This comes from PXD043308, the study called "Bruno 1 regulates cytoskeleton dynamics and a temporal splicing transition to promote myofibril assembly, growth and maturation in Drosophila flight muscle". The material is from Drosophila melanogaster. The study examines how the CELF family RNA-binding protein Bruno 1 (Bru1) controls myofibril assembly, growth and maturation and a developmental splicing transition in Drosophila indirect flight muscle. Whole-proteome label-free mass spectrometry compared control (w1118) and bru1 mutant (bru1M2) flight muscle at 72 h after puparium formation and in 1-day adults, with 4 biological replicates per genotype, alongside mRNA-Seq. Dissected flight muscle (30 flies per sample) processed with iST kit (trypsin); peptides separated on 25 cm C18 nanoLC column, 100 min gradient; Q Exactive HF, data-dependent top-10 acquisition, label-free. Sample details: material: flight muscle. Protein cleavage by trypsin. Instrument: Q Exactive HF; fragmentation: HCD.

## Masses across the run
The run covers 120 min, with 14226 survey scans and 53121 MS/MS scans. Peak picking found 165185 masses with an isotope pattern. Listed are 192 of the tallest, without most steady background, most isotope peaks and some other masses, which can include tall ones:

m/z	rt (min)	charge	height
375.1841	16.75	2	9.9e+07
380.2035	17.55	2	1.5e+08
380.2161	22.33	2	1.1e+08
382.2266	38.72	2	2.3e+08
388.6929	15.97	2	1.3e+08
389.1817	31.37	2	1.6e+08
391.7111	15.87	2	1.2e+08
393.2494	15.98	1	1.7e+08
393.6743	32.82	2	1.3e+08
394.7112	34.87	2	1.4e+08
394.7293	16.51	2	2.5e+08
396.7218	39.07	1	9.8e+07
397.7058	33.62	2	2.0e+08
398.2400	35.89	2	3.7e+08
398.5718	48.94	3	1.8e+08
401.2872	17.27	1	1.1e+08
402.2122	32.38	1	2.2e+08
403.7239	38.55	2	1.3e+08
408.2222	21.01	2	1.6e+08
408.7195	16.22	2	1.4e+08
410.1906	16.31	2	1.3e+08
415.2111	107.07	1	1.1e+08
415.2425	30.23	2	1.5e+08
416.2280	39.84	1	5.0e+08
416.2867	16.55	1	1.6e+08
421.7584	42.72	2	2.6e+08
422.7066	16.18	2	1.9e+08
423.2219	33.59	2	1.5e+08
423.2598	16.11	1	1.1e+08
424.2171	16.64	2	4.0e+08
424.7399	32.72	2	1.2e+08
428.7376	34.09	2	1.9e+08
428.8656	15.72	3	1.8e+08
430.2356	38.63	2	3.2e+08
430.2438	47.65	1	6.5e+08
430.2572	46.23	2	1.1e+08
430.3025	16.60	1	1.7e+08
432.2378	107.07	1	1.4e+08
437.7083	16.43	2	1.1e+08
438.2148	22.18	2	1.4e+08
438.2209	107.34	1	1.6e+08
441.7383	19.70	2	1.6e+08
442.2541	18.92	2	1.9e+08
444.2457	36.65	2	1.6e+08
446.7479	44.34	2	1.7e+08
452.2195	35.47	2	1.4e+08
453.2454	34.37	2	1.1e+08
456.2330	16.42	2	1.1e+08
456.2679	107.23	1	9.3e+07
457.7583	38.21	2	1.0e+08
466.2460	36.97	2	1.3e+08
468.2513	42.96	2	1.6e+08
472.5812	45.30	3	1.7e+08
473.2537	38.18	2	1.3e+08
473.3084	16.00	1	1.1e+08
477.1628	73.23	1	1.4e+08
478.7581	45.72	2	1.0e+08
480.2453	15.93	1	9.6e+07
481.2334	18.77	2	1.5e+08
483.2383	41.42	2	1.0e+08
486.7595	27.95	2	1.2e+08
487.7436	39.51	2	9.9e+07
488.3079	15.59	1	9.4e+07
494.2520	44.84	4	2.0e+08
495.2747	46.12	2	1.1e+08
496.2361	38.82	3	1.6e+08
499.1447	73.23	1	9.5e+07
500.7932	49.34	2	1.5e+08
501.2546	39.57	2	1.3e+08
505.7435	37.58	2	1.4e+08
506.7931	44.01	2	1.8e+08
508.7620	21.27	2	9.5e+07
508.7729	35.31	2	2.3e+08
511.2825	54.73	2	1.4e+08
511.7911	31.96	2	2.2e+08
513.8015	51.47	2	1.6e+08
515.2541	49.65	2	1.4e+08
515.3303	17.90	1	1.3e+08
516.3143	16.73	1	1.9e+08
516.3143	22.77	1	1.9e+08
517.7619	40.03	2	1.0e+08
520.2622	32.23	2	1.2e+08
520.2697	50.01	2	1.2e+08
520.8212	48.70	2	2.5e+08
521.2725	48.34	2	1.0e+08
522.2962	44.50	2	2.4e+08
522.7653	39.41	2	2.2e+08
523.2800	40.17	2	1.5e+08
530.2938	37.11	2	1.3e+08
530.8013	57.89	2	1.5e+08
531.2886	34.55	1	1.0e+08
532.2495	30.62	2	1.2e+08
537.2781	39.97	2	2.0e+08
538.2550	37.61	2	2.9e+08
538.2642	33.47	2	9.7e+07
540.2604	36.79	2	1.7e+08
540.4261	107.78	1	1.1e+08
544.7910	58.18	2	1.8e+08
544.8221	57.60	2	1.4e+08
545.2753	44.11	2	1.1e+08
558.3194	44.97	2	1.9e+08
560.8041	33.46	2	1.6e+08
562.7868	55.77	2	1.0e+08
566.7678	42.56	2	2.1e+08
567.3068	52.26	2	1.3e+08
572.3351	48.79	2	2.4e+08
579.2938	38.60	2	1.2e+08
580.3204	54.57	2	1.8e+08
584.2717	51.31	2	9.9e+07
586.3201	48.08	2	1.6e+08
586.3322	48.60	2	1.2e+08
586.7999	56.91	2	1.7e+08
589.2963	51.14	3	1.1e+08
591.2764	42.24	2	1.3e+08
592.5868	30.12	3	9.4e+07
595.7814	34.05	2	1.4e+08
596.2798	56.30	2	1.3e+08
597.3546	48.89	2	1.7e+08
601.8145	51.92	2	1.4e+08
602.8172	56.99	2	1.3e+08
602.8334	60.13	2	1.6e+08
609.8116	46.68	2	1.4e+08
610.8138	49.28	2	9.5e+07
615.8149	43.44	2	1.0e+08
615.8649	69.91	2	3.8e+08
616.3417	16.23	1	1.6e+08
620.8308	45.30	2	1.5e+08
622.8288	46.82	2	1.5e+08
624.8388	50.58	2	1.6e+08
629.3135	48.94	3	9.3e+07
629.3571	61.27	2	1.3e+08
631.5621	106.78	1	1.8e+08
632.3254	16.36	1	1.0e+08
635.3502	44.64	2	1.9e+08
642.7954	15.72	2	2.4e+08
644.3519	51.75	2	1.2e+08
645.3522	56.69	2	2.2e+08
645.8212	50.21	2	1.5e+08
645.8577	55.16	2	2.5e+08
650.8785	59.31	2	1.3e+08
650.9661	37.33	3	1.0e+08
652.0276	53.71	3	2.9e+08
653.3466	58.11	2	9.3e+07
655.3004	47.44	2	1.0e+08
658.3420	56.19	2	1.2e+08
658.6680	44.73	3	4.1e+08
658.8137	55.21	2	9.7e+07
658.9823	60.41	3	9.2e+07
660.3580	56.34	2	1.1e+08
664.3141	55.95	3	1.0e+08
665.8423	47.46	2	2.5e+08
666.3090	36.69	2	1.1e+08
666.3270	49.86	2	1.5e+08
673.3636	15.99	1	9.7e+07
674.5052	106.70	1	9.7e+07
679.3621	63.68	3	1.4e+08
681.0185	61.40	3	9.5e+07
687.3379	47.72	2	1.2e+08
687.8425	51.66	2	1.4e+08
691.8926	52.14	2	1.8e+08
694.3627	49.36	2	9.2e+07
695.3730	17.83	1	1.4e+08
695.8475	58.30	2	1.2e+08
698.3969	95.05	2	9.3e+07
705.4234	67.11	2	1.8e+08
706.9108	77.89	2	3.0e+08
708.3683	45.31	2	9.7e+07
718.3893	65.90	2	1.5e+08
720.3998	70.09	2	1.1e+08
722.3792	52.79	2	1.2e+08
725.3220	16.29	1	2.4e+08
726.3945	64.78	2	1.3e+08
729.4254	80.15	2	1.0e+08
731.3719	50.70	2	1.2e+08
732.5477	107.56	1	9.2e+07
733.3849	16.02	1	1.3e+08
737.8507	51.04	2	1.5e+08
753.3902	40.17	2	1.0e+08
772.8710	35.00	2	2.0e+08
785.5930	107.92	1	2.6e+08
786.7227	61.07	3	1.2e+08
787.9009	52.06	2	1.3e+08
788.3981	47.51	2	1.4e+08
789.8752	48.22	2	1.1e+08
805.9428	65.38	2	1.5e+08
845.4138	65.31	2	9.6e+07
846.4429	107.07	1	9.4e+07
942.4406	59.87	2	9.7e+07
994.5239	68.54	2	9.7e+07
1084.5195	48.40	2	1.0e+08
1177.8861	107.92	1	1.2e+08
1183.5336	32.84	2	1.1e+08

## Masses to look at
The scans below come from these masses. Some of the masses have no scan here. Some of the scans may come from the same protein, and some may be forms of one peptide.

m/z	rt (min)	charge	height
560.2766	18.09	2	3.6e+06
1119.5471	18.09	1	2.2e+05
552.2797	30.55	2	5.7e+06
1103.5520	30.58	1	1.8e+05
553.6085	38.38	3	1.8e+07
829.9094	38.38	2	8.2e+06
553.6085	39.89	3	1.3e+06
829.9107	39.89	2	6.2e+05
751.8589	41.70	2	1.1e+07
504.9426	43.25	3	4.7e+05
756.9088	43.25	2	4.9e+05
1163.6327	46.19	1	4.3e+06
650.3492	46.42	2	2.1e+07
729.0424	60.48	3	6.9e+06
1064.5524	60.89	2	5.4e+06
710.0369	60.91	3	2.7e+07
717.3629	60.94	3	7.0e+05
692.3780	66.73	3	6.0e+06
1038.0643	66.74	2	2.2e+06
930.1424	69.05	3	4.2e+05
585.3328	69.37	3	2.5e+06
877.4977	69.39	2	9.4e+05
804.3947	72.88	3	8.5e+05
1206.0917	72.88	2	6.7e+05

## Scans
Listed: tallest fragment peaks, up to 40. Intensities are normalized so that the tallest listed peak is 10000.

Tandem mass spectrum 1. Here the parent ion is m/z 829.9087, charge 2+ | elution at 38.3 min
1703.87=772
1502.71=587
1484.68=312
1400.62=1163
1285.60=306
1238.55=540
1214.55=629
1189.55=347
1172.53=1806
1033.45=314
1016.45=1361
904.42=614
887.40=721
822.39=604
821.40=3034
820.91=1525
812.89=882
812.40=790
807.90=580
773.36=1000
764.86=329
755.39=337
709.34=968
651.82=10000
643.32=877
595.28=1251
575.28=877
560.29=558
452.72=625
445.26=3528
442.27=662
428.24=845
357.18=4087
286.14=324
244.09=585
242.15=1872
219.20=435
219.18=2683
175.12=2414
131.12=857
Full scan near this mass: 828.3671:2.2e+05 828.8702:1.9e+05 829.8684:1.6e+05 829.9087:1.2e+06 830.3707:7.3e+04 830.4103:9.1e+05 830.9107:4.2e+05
Annotated peaks: 651.82: y11++ | 357.18: b3 | 445.26: y3 | 821.40: p-NH3++ | 175.12: y1 | 242.15: b2 | 1172.53: y10-NH3 | 820.91: p-H2O++ | 1016.45: y8-NH3 | 595.28: y10++ | 709.34: y12++ | 643.32: y11-NH3++ | 428.24: y3-NH3 | 887.40: y7-NH3 | 1214.55: b11 | 452.72: y7++ | 904.42: y7 | 244.09: int QD | 560.29: y4 | 1189.55: y10 | 755.39: b7 | 764.86: y13-NH3++ | 286.14: int DIG | 1484.68: b13 | 1285.60: y11-NH3
Top hit: LQDIGVENTEDNRR
Conf.: 0.99
Other candidates: nothing close
Protein: Fructose-bisphosphate aldolase (Ald1, P07764)

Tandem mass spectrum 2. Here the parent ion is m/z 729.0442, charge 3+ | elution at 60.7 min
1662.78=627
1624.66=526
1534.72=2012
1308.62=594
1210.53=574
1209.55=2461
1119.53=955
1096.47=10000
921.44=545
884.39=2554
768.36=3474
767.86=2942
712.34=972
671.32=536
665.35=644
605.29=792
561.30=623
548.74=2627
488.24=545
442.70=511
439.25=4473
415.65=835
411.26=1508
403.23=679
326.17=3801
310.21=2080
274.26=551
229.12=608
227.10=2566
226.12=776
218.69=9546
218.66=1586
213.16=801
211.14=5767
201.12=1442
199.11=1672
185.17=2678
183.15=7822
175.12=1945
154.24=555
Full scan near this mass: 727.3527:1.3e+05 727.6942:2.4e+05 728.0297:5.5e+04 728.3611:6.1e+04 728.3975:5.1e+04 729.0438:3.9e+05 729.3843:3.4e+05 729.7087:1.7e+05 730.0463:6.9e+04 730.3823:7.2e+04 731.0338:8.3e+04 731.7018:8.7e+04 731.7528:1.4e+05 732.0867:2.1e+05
Annotated peaks: 1096.47: y9 | 439.25: int PIVE | 326.17: int VEP | 767.86: y13++ | 185.17: a2 | 548.74: y9++ | 884.39: y7 | 1209.55: y10 | 310.21: b3 | 1534.72: y13 | 175.12: y1 | 712.34: y5 | 213.16: b2 | 605.29: y10++ | 403.23: y3 | 665.35: int PIVEPE | 1308.62: y11
Top hit: IVPIVEPEVLPDGDH(+57.02)DLDR
Conf.: 0.70
Other candidates: IVPIVEPEVLPDGDHD(+57.02)LDR (0.05); something else (0.25)
Protein: Fructose-bisphosphate aldolase (Ald1, P07764), if the peptide is right

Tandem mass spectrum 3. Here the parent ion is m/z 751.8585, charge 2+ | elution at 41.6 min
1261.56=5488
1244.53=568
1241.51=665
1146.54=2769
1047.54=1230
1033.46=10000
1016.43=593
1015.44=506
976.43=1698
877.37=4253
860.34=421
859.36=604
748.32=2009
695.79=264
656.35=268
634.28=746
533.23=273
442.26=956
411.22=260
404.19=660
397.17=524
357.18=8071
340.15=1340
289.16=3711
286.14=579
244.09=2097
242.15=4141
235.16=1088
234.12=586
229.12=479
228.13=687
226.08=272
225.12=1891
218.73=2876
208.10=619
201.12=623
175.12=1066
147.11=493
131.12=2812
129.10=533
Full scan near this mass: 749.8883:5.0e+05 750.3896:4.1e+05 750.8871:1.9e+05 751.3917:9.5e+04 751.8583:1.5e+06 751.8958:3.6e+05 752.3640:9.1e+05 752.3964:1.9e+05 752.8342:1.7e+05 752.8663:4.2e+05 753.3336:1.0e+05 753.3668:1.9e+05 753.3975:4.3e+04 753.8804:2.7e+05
Relative to scan 1, this peptide measures about 156.10 Da lighter. The peaks in common include that scan's b2, b3 and y1. Moved by the same mass: that scan's y3 to 289.16 (y2 here), y4 to 404.19 (y3 here), y7 to 748.32 (y6 here), y10 to 1033.46 (y9 here).
Annotated peaks: 1033.46: y9 | 357.18: b3 | 1261.56: y11 | 877.37: y7 | 242.15: b2 | 289.16: y2 | 1146.54: y10 | 244.09: int QD | 748.32: y6 | 225.12: b2-NH3 | 976.43: y8 | 340.15: b3-NH3 | 175.12: y1 | 634.28: y5 | 404.19: y3 | 201.12: int DI-CO | 859.36: y7-H2O | 1016.43: y9-NH3 | 286.14: int DIG | 1244.53: y11-NH3 | 1015.44: y9-H2O | 229.12: int DI | 860.34: y7-NH3 | 533.23: y4
Top hit: LQDIGVENTEDNR
Conf.: 0.99
Other candidates: nothing close
Protein: Fructose-bisphosphate aldolase (Ald1, P07764)

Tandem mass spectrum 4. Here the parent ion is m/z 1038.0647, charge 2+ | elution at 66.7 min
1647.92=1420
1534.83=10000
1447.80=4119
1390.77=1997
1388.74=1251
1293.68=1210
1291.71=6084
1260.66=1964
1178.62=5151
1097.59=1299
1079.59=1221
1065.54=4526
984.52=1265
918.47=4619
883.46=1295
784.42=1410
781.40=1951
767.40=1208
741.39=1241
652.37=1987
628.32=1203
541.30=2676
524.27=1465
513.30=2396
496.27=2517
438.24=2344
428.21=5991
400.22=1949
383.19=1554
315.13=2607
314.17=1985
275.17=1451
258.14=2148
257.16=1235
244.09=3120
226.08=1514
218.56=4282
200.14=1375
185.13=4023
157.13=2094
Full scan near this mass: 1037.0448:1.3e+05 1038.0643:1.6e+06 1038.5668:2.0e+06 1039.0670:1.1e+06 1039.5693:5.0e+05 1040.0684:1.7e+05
Annotated peaks: 1534.83: y13 | 1291.71: y10 | 428.21: b4 | 1178.62: y9 | 918.47: y7 | 1065.54: y8 | 1447.80: y12 | 185.13: b2 | 244.09: int EN | 541.30: b5 | 315.13: int AEN | 513.30: a5 | 438.24: y3 | 258.14: y2-NH3 | 157.13: a2 | 1390.77: y11 | 652.37: y5 | 314.17: b3 | 781.40: y6 | 400.22: a4 | 226.08: int EN-H2O | 524.27: b5-NH3 | 275.17: y2 | 1647.92: y14 | 784.42: b8 | 257.16: y2-H2O | 767.40: b8-NH3
Top hit: LAENISGVILFHETLYQK
Conf.: 0.99
Other candidates: nothing close
Protein: Fructose-bisphosphate aldolase (Ald1, P07764)

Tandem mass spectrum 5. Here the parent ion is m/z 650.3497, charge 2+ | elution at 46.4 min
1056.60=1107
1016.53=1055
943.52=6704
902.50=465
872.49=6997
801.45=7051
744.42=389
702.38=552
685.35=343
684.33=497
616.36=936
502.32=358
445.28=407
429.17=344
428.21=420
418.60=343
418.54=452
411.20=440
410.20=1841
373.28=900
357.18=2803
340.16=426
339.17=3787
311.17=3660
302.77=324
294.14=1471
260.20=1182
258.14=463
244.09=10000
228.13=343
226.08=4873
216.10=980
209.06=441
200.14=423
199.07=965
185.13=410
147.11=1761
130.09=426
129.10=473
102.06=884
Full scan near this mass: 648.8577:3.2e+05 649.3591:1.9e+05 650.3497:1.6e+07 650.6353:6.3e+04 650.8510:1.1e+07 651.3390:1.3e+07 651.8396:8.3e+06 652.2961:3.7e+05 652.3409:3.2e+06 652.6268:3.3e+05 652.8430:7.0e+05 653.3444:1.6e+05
Annotated peaks: 244.09: b2 | 801.45: y7 | 872.49: y8 | 943.52: y9 | 226.08: b2-H2O | 339.17: b3-H2O | 357.18: b3 | 410.20: b4-H2O | 147.11: y1 | 260.20: y2 | 1056.60: y10 | 216.10: a2 | 616.36: y5 | 373.28: y3 | 102.06: a1 | 684.33: b7 | 129.10: y1-H2O | 130.09: y1-NH3 | 200.14: int NI-CO | 428.21: b4 | 185.13: int IA | 744.42: y6 | 502.32: y4 | 228.13: int NI
Top hit: ENIAAGQNELLK
Conf.: 0.99
Other candidates: nothing close
Protein: Fructose-bisphosphate aldolase (Ald1, P07764)
Likely also present: DGLNTVQEGLQK (2+), giving 445.28: y4 | 702.38: y6 | 902.50: y8 | 1016.53: y9

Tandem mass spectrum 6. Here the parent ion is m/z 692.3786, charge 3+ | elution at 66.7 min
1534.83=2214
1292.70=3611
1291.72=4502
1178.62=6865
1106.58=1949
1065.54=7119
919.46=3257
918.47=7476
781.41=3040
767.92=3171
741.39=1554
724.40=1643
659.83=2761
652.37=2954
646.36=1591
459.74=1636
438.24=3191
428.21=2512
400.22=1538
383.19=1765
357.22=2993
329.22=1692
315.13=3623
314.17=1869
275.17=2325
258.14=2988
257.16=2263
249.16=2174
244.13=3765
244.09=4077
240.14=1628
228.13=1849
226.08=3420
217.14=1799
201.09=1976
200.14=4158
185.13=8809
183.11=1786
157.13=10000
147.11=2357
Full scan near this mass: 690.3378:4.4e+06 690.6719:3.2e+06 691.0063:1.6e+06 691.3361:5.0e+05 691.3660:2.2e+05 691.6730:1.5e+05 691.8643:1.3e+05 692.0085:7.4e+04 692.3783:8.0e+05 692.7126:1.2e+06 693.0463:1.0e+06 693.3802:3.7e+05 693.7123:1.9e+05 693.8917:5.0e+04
The same neutral mass as scan 4, at another charge and at about the same time. The peaks in common include that scan's y3, y5, y6, y7, y8, y9, y10 and y13.
Annotated peaks: 157.13: a2 | 185.13: b2 | 918.47: y7 | 1065.54: y8 | 1178.62: y9 | 1291.72: y10 | 200.14: int NI-CO | 244.09: int EN | 244.13: int SGV | 315.13: int AEN | 226.08: int EN-H2O | 438.24: y3 | 767.92: y13++ | 781.41: y6 | 357.22: int ISGV | 258.14: y2-NH3 | 652.37: y5 | 428.21: b4 | 147.11: y1 | 275.17: y2 | 257.16: y2-H2O | 1534.83: y13 | 201.09: int AE | 314.17: b3 | 228.13: int NI | 724.40: y12++ | 459.74: y7++ | 646.36: y10++ | 400.22: a4
Top hit: LAENISGVILFHETLYQK
Conf.: 0.99
Other candidates: nothing close
Protein: Fructose-bisphosphate aldolase (Ald1, P07764)

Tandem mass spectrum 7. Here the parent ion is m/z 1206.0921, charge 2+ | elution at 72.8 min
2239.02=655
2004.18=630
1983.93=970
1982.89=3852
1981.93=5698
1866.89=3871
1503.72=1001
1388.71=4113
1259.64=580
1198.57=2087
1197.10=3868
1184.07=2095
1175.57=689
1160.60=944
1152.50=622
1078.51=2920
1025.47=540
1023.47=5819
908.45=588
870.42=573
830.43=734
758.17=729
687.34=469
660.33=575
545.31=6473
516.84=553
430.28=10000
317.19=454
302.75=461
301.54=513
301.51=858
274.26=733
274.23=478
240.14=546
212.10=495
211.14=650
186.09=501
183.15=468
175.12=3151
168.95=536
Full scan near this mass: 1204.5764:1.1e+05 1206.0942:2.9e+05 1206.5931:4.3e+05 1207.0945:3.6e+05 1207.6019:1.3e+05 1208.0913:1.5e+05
Annotated peaks: 430.28: y4 | 545.31: y5 | 1023.47: b10 | 1981.93: b19 | 1388.71: y13 | 1866.89: b18 | 1197.10: p-H2O++ | 175.12: y1 | 1078.51: y20++ | 1503.72: y14 | 1160.60: y11 | 830.43: y8 | 211.14: int PL | 1152.50: b11 | 908.45: b9 | 1259.64: y12 | 660.33: y6 | 186.09: int QG | 183.15: int PL-CO | 317.19: y3
Top hit: GVVPLFGSEDEVTTQGLDDLAAR with a sodium ion in place of a proton (+21.982 Da) (unlocalised)
Conf.: 0.90
Other candidates: nothing close
Protein: Fructose-bisphosphate aldolase (Ald1, P07764)

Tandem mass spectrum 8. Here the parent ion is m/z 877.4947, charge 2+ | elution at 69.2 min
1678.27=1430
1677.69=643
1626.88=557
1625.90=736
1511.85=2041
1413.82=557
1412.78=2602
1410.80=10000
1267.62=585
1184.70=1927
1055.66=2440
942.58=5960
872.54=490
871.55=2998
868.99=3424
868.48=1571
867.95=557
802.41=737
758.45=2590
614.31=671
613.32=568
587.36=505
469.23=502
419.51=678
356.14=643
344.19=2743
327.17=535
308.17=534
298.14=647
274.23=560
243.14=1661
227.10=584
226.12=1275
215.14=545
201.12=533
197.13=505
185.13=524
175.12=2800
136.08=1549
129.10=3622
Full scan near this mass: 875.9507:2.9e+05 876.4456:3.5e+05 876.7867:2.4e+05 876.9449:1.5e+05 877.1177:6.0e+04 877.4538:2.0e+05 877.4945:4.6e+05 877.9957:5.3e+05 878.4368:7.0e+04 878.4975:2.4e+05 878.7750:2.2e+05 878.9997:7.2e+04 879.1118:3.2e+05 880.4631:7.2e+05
Annotated peaks: 1410.80: y13 | 942.58: y9 | 868.99: p-NH3++ | 871.55: y8 | 175.12: y1 | 344.19: b3 | 758.45: y7 | 1055.66: y10 | 1511.85: y14 | 1184.70: y11 | 243.14: b2 | 226.12: b2-NH3 | 1625.90: y15 | 356.14: int PEE | 227.10: int PE | 327.17: b3-NH3 | 201.12: int TV | 185.13: int IA | 469.23: int PEEI
Top hit: KNTPEEIALATVQALR
Conf.: 0.99
Other candidates: nothing close
Protein: Fructose-bisphosphate aldolase (Ald1, P07764)

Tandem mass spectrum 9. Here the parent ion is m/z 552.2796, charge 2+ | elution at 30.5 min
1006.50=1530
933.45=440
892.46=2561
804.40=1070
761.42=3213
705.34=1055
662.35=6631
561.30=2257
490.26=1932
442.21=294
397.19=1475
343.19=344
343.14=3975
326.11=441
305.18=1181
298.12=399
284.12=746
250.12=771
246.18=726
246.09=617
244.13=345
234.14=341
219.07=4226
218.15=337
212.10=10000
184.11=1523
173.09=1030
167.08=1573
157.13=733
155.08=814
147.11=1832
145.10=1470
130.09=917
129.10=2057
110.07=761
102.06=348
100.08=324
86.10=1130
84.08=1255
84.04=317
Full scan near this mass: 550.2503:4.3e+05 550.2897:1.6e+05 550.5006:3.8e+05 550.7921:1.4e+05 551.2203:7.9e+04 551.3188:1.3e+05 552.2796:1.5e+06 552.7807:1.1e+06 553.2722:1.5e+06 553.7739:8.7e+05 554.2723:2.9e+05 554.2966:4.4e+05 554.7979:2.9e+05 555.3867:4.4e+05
Annotated peaks: 212.10: b2 | 662.35: y7 | 343.14: b3 | 761.42: y8 | 892.46: y9 | 561.30: y6 | 129.10: y1-H2O | 490.26: y5 | 147.11: y1 | 1006.50: y10 | 184.11: a2 | 145.10: int TA-CO | 84.08: imm. K-NH3 | 305.18: y3 | 173.09: int TA | 130.09: y1-NH3 | 155.08: int TA-H2O | 246.09: int NM | 218.15: y2 | 84.04: imm. Q-NH3 | 442.21: b4
Top hit: PNMVTAGQSAK
Conf.: 0.99
Other candidates: nothing close
Protein: Fructose-bisphosphate aldolase (Ald1, P07764)

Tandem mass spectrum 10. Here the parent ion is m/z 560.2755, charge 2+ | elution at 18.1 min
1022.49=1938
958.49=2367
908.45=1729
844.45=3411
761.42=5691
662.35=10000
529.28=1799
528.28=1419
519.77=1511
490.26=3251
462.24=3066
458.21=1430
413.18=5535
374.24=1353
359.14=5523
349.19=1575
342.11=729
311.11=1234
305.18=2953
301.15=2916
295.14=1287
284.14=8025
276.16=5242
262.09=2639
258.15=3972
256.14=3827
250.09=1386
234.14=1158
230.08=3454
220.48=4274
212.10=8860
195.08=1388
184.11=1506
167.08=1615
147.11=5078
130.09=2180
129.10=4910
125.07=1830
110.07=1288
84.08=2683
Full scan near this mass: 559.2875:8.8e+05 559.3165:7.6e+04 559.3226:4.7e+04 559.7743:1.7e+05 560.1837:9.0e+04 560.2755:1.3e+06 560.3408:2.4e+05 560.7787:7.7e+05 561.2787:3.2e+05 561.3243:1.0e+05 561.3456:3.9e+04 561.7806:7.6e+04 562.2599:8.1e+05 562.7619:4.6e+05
Against scan 9, the neutral mass is about 15.99 Da heavier. The peaks in common include that scan's b2, y1, y3, y5, y7 and y8. Shifted by that mass: scan 9's b3 to 359.14, b4 to 458.21, y9 to 908.45, y10 to 1022.49.
Annotated peaks: 662.35: y7 | 212.10: b2 | 761.42: y8 | 359.14: b3 | 147.11: y1 | 129.10: y1-H2O | 844.45: y9-CH4SO | 490.26: y5 | 305.18: y3 | 84.08: imm. K-NH3 | 262.09: int NM(+15.99) | 958.49: y10-CH4SO | 130.09: y1-NH3 | 1022.49: y10 | 908.45: y9 | 184.11: a2 | 458.21: b4 | 528.28: p-CH4SO++ | 195.08: b2-NH3 | 295.14: b3-CH4SO | 342.11: b3-NH3
Top hit: PNM(+15.99)VTAGQSAK
Conf.: 0.99
Other candidates: nothing close
Protein: Fructose-bisphosphate aldolase (Ald1, P07764)

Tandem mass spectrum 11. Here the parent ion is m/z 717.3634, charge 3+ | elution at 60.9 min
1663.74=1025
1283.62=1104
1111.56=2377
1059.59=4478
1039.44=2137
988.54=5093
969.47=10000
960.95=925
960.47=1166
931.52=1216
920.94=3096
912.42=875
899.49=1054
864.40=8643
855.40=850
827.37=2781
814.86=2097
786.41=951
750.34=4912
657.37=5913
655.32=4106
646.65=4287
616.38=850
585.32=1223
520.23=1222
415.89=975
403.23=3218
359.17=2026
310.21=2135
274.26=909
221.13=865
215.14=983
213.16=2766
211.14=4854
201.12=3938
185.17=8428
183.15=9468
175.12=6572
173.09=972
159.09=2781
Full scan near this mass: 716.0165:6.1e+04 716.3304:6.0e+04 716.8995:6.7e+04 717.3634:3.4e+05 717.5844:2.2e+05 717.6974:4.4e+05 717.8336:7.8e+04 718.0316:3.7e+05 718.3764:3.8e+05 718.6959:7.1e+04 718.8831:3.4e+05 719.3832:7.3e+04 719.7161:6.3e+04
Annotated peaks: 969.47: y17++ | 183.15: int PI-CO | 864.40: y15++ | 185.17: a2 | 175.12: y1 | 750.34: y13++ | 211.14: int PI | 646.65: y17+++ | 655.32: y5 | 403.23: y3 | 920.94: y16++ | 827.37: y7 | 213.16: b2 | 1039.44: y9 | 310.21: b3 | 814.86: y14++ | 520.23: y9++ | 899.49: b8 | 960.95: y17-NH3++ | 912.42: y16-NH3++ | 855.40: y15-H2O++
Top hit: IVPIVEPEVLPDGDHDLDR and a sodium ion in place of a proton (+21.982 Da), position not fixed by the fragments
Conf.: 0.90
Other candidates: nothing close
Protein: Fructose-bisphosphate aldolase (Ald1, P07764)

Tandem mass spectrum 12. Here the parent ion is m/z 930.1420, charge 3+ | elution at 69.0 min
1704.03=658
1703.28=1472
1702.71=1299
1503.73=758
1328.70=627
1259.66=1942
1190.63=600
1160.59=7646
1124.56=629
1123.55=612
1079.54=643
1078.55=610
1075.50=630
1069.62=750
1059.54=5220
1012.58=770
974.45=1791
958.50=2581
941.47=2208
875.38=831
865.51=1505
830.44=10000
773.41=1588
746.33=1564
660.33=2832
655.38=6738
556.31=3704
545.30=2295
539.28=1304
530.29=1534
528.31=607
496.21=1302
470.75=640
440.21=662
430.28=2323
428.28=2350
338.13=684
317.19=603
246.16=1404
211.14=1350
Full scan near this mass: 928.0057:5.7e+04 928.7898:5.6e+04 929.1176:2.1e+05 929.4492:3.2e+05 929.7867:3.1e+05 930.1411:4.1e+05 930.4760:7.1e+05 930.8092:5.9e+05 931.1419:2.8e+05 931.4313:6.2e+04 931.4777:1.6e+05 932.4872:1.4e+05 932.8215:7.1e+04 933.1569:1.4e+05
Relative to scan 7, the neutral mass is about 377.23 Da heavier. Shared peaks include scan 7's y3, y4, y5, y6, y8, y11, y12 and y14.
Annotated peaks: 830.44: y8 | 1160.59: y11 | 655.38: b6 | 1059.54: y10 | 556.31: b5 | 660.33: y6 | 958.50: y9 | 430.28: y4 | 545.30: y5 | 941.47: y9-NH3 | 1259.66: y12 | 773.41: y7 | 865.51: b8 | 246.16: y2 | 211.14: int PL | 539.28: b5-NH3 | 1012.58: b9 | 1503.73: y14 | 1069.62: b10 | 440.21: b4-NH3 | 470.75: y9-H2O++ | 528.31: a5 | 317.19: y3
Top hit: (+57.02)-VDKGVVPLFGSEDEVTTQGLDDLAAR
Conf.: 0.50
Other candidates: VDK(+57.02)GVVPLFGSEDEVTTQGLDDLAAR (0.20); something else (0.30)
Protein: Fructose-bisphosphate aldolase (Ald1, P07764), if the peptide is right

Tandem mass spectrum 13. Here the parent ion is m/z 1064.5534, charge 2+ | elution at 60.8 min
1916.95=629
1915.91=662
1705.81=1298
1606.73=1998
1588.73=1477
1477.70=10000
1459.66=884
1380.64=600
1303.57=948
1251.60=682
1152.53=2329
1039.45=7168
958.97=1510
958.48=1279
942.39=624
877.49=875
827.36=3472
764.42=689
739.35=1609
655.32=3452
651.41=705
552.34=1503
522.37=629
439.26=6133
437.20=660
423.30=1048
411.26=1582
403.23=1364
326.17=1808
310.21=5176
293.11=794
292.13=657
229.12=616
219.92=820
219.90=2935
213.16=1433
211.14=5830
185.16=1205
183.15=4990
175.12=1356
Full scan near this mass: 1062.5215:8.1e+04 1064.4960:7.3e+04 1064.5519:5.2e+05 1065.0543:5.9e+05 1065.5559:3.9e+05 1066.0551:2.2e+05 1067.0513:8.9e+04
Compared with scan 11, the neutral mass is about 21.98 Da lighter. The peaks in common include that scan's b2, b3, y1, y3, y5, y7 and y9. Moved by the same mass, divided by the ion's charge: that scan's b8 to 877.49, y13++ to 739.35, y17++ to 958.48.
Annotated peaks: 1477.70: y13 | 1039.45: y9 | 439.26: int PIVE | 211.14: int PI | 310.21: b3 | 183.15: int PI-CO | 827.36: y7 | 655.32: y5 | 1152.53: y10 | 1606.73: y14 | 326.17: int VEP | 739.35: y13++ | 1588.73: y14-H2O | 213.16: b2 | 403.23: y3 | 175.12: y1 | 1705.81: y15 | 958.48: y17++ | 185.16: a2 | 423.30: b4 | 1459.66: y13-H2O | 877.49: b8 | 651.41: b6 | 1251.60: y11 | 522.37: b5 | 942.39: y8 | 229.12: int VE | 1380.64: y12
Top hit: IVPIVEPEVLPDGDHDLDR
Conf.: 0.99
Other candidates: nothing close
Protein: Fructose-bisphosphate aldolase (Ald1, P07764)

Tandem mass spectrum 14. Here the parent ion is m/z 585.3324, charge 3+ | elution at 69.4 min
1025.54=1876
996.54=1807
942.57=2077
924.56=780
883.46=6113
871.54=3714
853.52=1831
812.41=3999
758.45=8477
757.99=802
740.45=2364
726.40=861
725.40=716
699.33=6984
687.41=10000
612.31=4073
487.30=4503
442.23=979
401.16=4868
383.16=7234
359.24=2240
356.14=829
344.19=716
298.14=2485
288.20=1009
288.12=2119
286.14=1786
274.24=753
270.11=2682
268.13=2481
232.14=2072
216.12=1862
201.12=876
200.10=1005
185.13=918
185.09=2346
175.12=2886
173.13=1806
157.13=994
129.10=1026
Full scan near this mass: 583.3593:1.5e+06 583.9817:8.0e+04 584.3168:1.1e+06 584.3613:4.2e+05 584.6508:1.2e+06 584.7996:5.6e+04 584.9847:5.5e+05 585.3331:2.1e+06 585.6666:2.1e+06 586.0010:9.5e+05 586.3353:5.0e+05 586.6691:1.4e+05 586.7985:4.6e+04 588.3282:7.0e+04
The same neutral mass as scan 8, in a different charge state and at about the same time. The peaks in common include scan 8's b3, y1, y7, y8 and y9.
Annotated peaks: 687.41: y6 | 758.45: y7 | 699.33: b6 | 883.46: b8 | 487.30: y4 | 812.41: b7 | 871.54: y8 | 175.12: y1 | 740.45: y7-H2O | 359.24: y3 | 942.57: y9 | 853.52: y8-H2O | 996.54: b9 | 173.13: int TV-CO | 288.20: y2 | 200.10: int QA | 157.13: int IA-CO | 442.23: b8++ | 185.13: int IA | 201.12: int TV | 356.14: int PEE | 924.56: y9-H2O | 344.19: b3
Top hit: KNTPEEIALATVQALR
Conf.: 0.99
Other candidates: nothing close
Protein: Fructose-bisphosphate aldolase (Ald1, P07764)

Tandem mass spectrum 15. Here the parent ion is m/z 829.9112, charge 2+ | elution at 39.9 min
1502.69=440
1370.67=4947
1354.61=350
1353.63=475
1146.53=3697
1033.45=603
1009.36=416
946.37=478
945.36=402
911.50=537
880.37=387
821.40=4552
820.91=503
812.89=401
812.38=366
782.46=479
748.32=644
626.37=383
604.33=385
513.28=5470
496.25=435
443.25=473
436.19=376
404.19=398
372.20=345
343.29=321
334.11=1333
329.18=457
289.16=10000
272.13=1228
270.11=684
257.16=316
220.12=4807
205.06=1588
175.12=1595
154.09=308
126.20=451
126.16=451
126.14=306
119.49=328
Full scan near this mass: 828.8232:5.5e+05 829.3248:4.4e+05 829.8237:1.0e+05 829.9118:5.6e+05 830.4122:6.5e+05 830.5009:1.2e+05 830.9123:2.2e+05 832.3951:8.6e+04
Relative to scan 3, this peptide measures about 156.11 Da heavier. The peaks in common include scan 3's y1, y2, y3, y6, y9 and y10. Moved by the same mass: scan 3's b3 to 513.28 (b4 here).
Annotated peaks: 289.16: y2 | 513.28: b4 | 1370.67: b12 | 821.40: p-NH3++ | 1146.53: y10 | 175.12: y1 | 272.13: y2-NH3 | 748.32: y6 | 1033.45: y9 | 911.50: b8 | 820.91: p-H2O++ | 782.46: b7 | 1353.63: b12-NH3 | 1502.69: y13 | 496.25: b4-NH3 | 404.19: y3 | 626.37: b5
Top hit: RLQDIGVENTEDNR
Conf.: 0.99
Other candidates: nothing close
Protein: Fructose-bisphosphate aldolase (Ald1, P07764)

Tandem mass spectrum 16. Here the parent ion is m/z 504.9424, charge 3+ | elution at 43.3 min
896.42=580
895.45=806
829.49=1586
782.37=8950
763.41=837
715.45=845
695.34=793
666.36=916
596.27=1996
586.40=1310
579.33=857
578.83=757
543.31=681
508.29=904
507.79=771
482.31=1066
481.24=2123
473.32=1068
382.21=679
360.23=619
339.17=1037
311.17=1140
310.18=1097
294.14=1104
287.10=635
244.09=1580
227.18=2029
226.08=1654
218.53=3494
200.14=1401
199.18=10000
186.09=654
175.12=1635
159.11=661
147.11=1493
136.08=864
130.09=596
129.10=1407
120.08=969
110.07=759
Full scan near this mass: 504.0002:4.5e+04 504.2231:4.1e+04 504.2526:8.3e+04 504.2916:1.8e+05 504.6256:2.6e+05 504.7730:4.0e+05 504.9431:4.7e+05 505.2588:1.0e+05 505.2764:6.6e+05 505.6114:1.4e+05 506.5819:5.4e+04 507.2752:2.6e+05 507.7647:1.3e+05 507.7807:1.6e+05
Against scan 5, the neutral mass is about 213.12 Da heavier. Shared peaks include scan 5's b2. Shifted by that mass: scan 5's y1 to 360.23 (y2 here), y2 to 473.32 (y3 here), y3 to 586.40 (y4 here), y4 to 715.45 (y5 here), y5 to 829.49 (y6 here).
Annotated peaks: 481.24: b5-H2O | 226.08: b2-H2O | 175.12: y1 | 829.49: y6 | 244.09: b2 | 586.40: y4 | 473.32: y3 | 339.17: b3-H2O | 508.29: y8++ isotope | 579.33: y10++ isotope | 715.45: y5 | 507.79: y8++ | 578.83: y10++ | 543.31: y9++ | 360.23: y2
Top hit: ENIAAGQNELLK(+57.02)R
Conf.: 0.90
Other candidates: nothing close
Protein: Fructose-bisphosphate aldolase (Ald1, P07764)

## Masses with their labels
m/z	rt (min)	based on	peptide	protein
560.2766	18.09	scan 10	PNM(+15.99)VTAGQSAK	Ald1
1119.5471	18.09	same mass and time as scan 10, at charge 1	PNM(+15.99)VTAGQSAK	Ald1
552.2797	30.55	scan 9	PNMVTAGQSAK	Ald1
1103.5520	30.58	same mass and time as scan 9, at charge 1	PNMVTAGQSAK	Ald1
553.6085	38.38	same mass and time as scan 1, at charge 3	LQDIGVENTEDNRR	Ald1
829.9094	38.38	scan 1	LQDIGVENTEDNRR	Ald1
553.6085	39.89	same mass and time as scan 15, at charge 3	RLQDIGVENTEDNR	Ald1
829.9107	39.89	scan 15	RLQDIGVENTEDNR	Ald1
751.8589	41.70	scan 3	LQDIGVENTEDNR	Ald1
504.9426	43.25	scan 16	ENIAAGQNELLK(+57.02)R	Ald1
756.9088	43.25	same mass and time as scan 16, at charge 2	ENIAAGQNELLK(+57.02)R	Ald1
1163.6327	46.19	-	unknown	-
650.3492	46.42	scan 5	ENIAAGQNELLK	Ald1
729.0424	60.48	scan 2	IVPIVEPEVLPDGDH(+57.02)DLDR (uncertain)	Ald1, if the peptide is right
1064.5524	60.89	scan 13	IVPIVEPEVLPDGDHDLDR	Ald1
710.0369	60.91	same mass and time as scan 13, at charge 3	IVPIVEPEVLPDGDHDLDR	Ald1
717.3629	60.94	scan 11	IVPIVEPEVLPDGDHDLDR and a sodium ion in place of a proton (+21.982 Da), position not fixed by the fragments	Ald1
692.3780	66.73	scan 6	LAENISGVILFHETLYQK	Ald1
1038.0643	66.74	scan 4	LAENISGVILFHETLYQK	Ald1
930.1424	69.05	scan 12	(+57.02)-VDKGVVPLFGSEDEVTTQGLDDLAAR (uncertain)	Ald1, if the peptide is right
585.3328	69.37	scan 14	KNTPEEIALATVQALR	Ald1
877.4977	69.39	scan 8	KNTPEEIALATVQALR	Ald1
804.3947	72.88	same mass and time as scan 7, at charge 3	GVVPLFGSEDEVTTQGLDDLAAR with a sodium ion in place of a proton (+21.982 Da) (unlocalised)	Ald1
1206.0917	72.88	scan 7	GVVPLFGSEDEVTTQGLDDLAAR and a sodium ion in place of a proton (+21.982 Da), position not fixed by the fragments	Ald1

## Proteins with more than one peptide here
- Scans 1, 3, 4, 5, 6, 7, 8, 9, 10, 11, 13, 14, 15 and 16: 10 peptides of Fructose-bisphosphate aldolase (Ald1, P07764). These scans cover residues 43-57, 70-87, 112-134, 183-201, 231-257 and 318-330 of its 361 residues. Scans 2 and 12 may belong here too.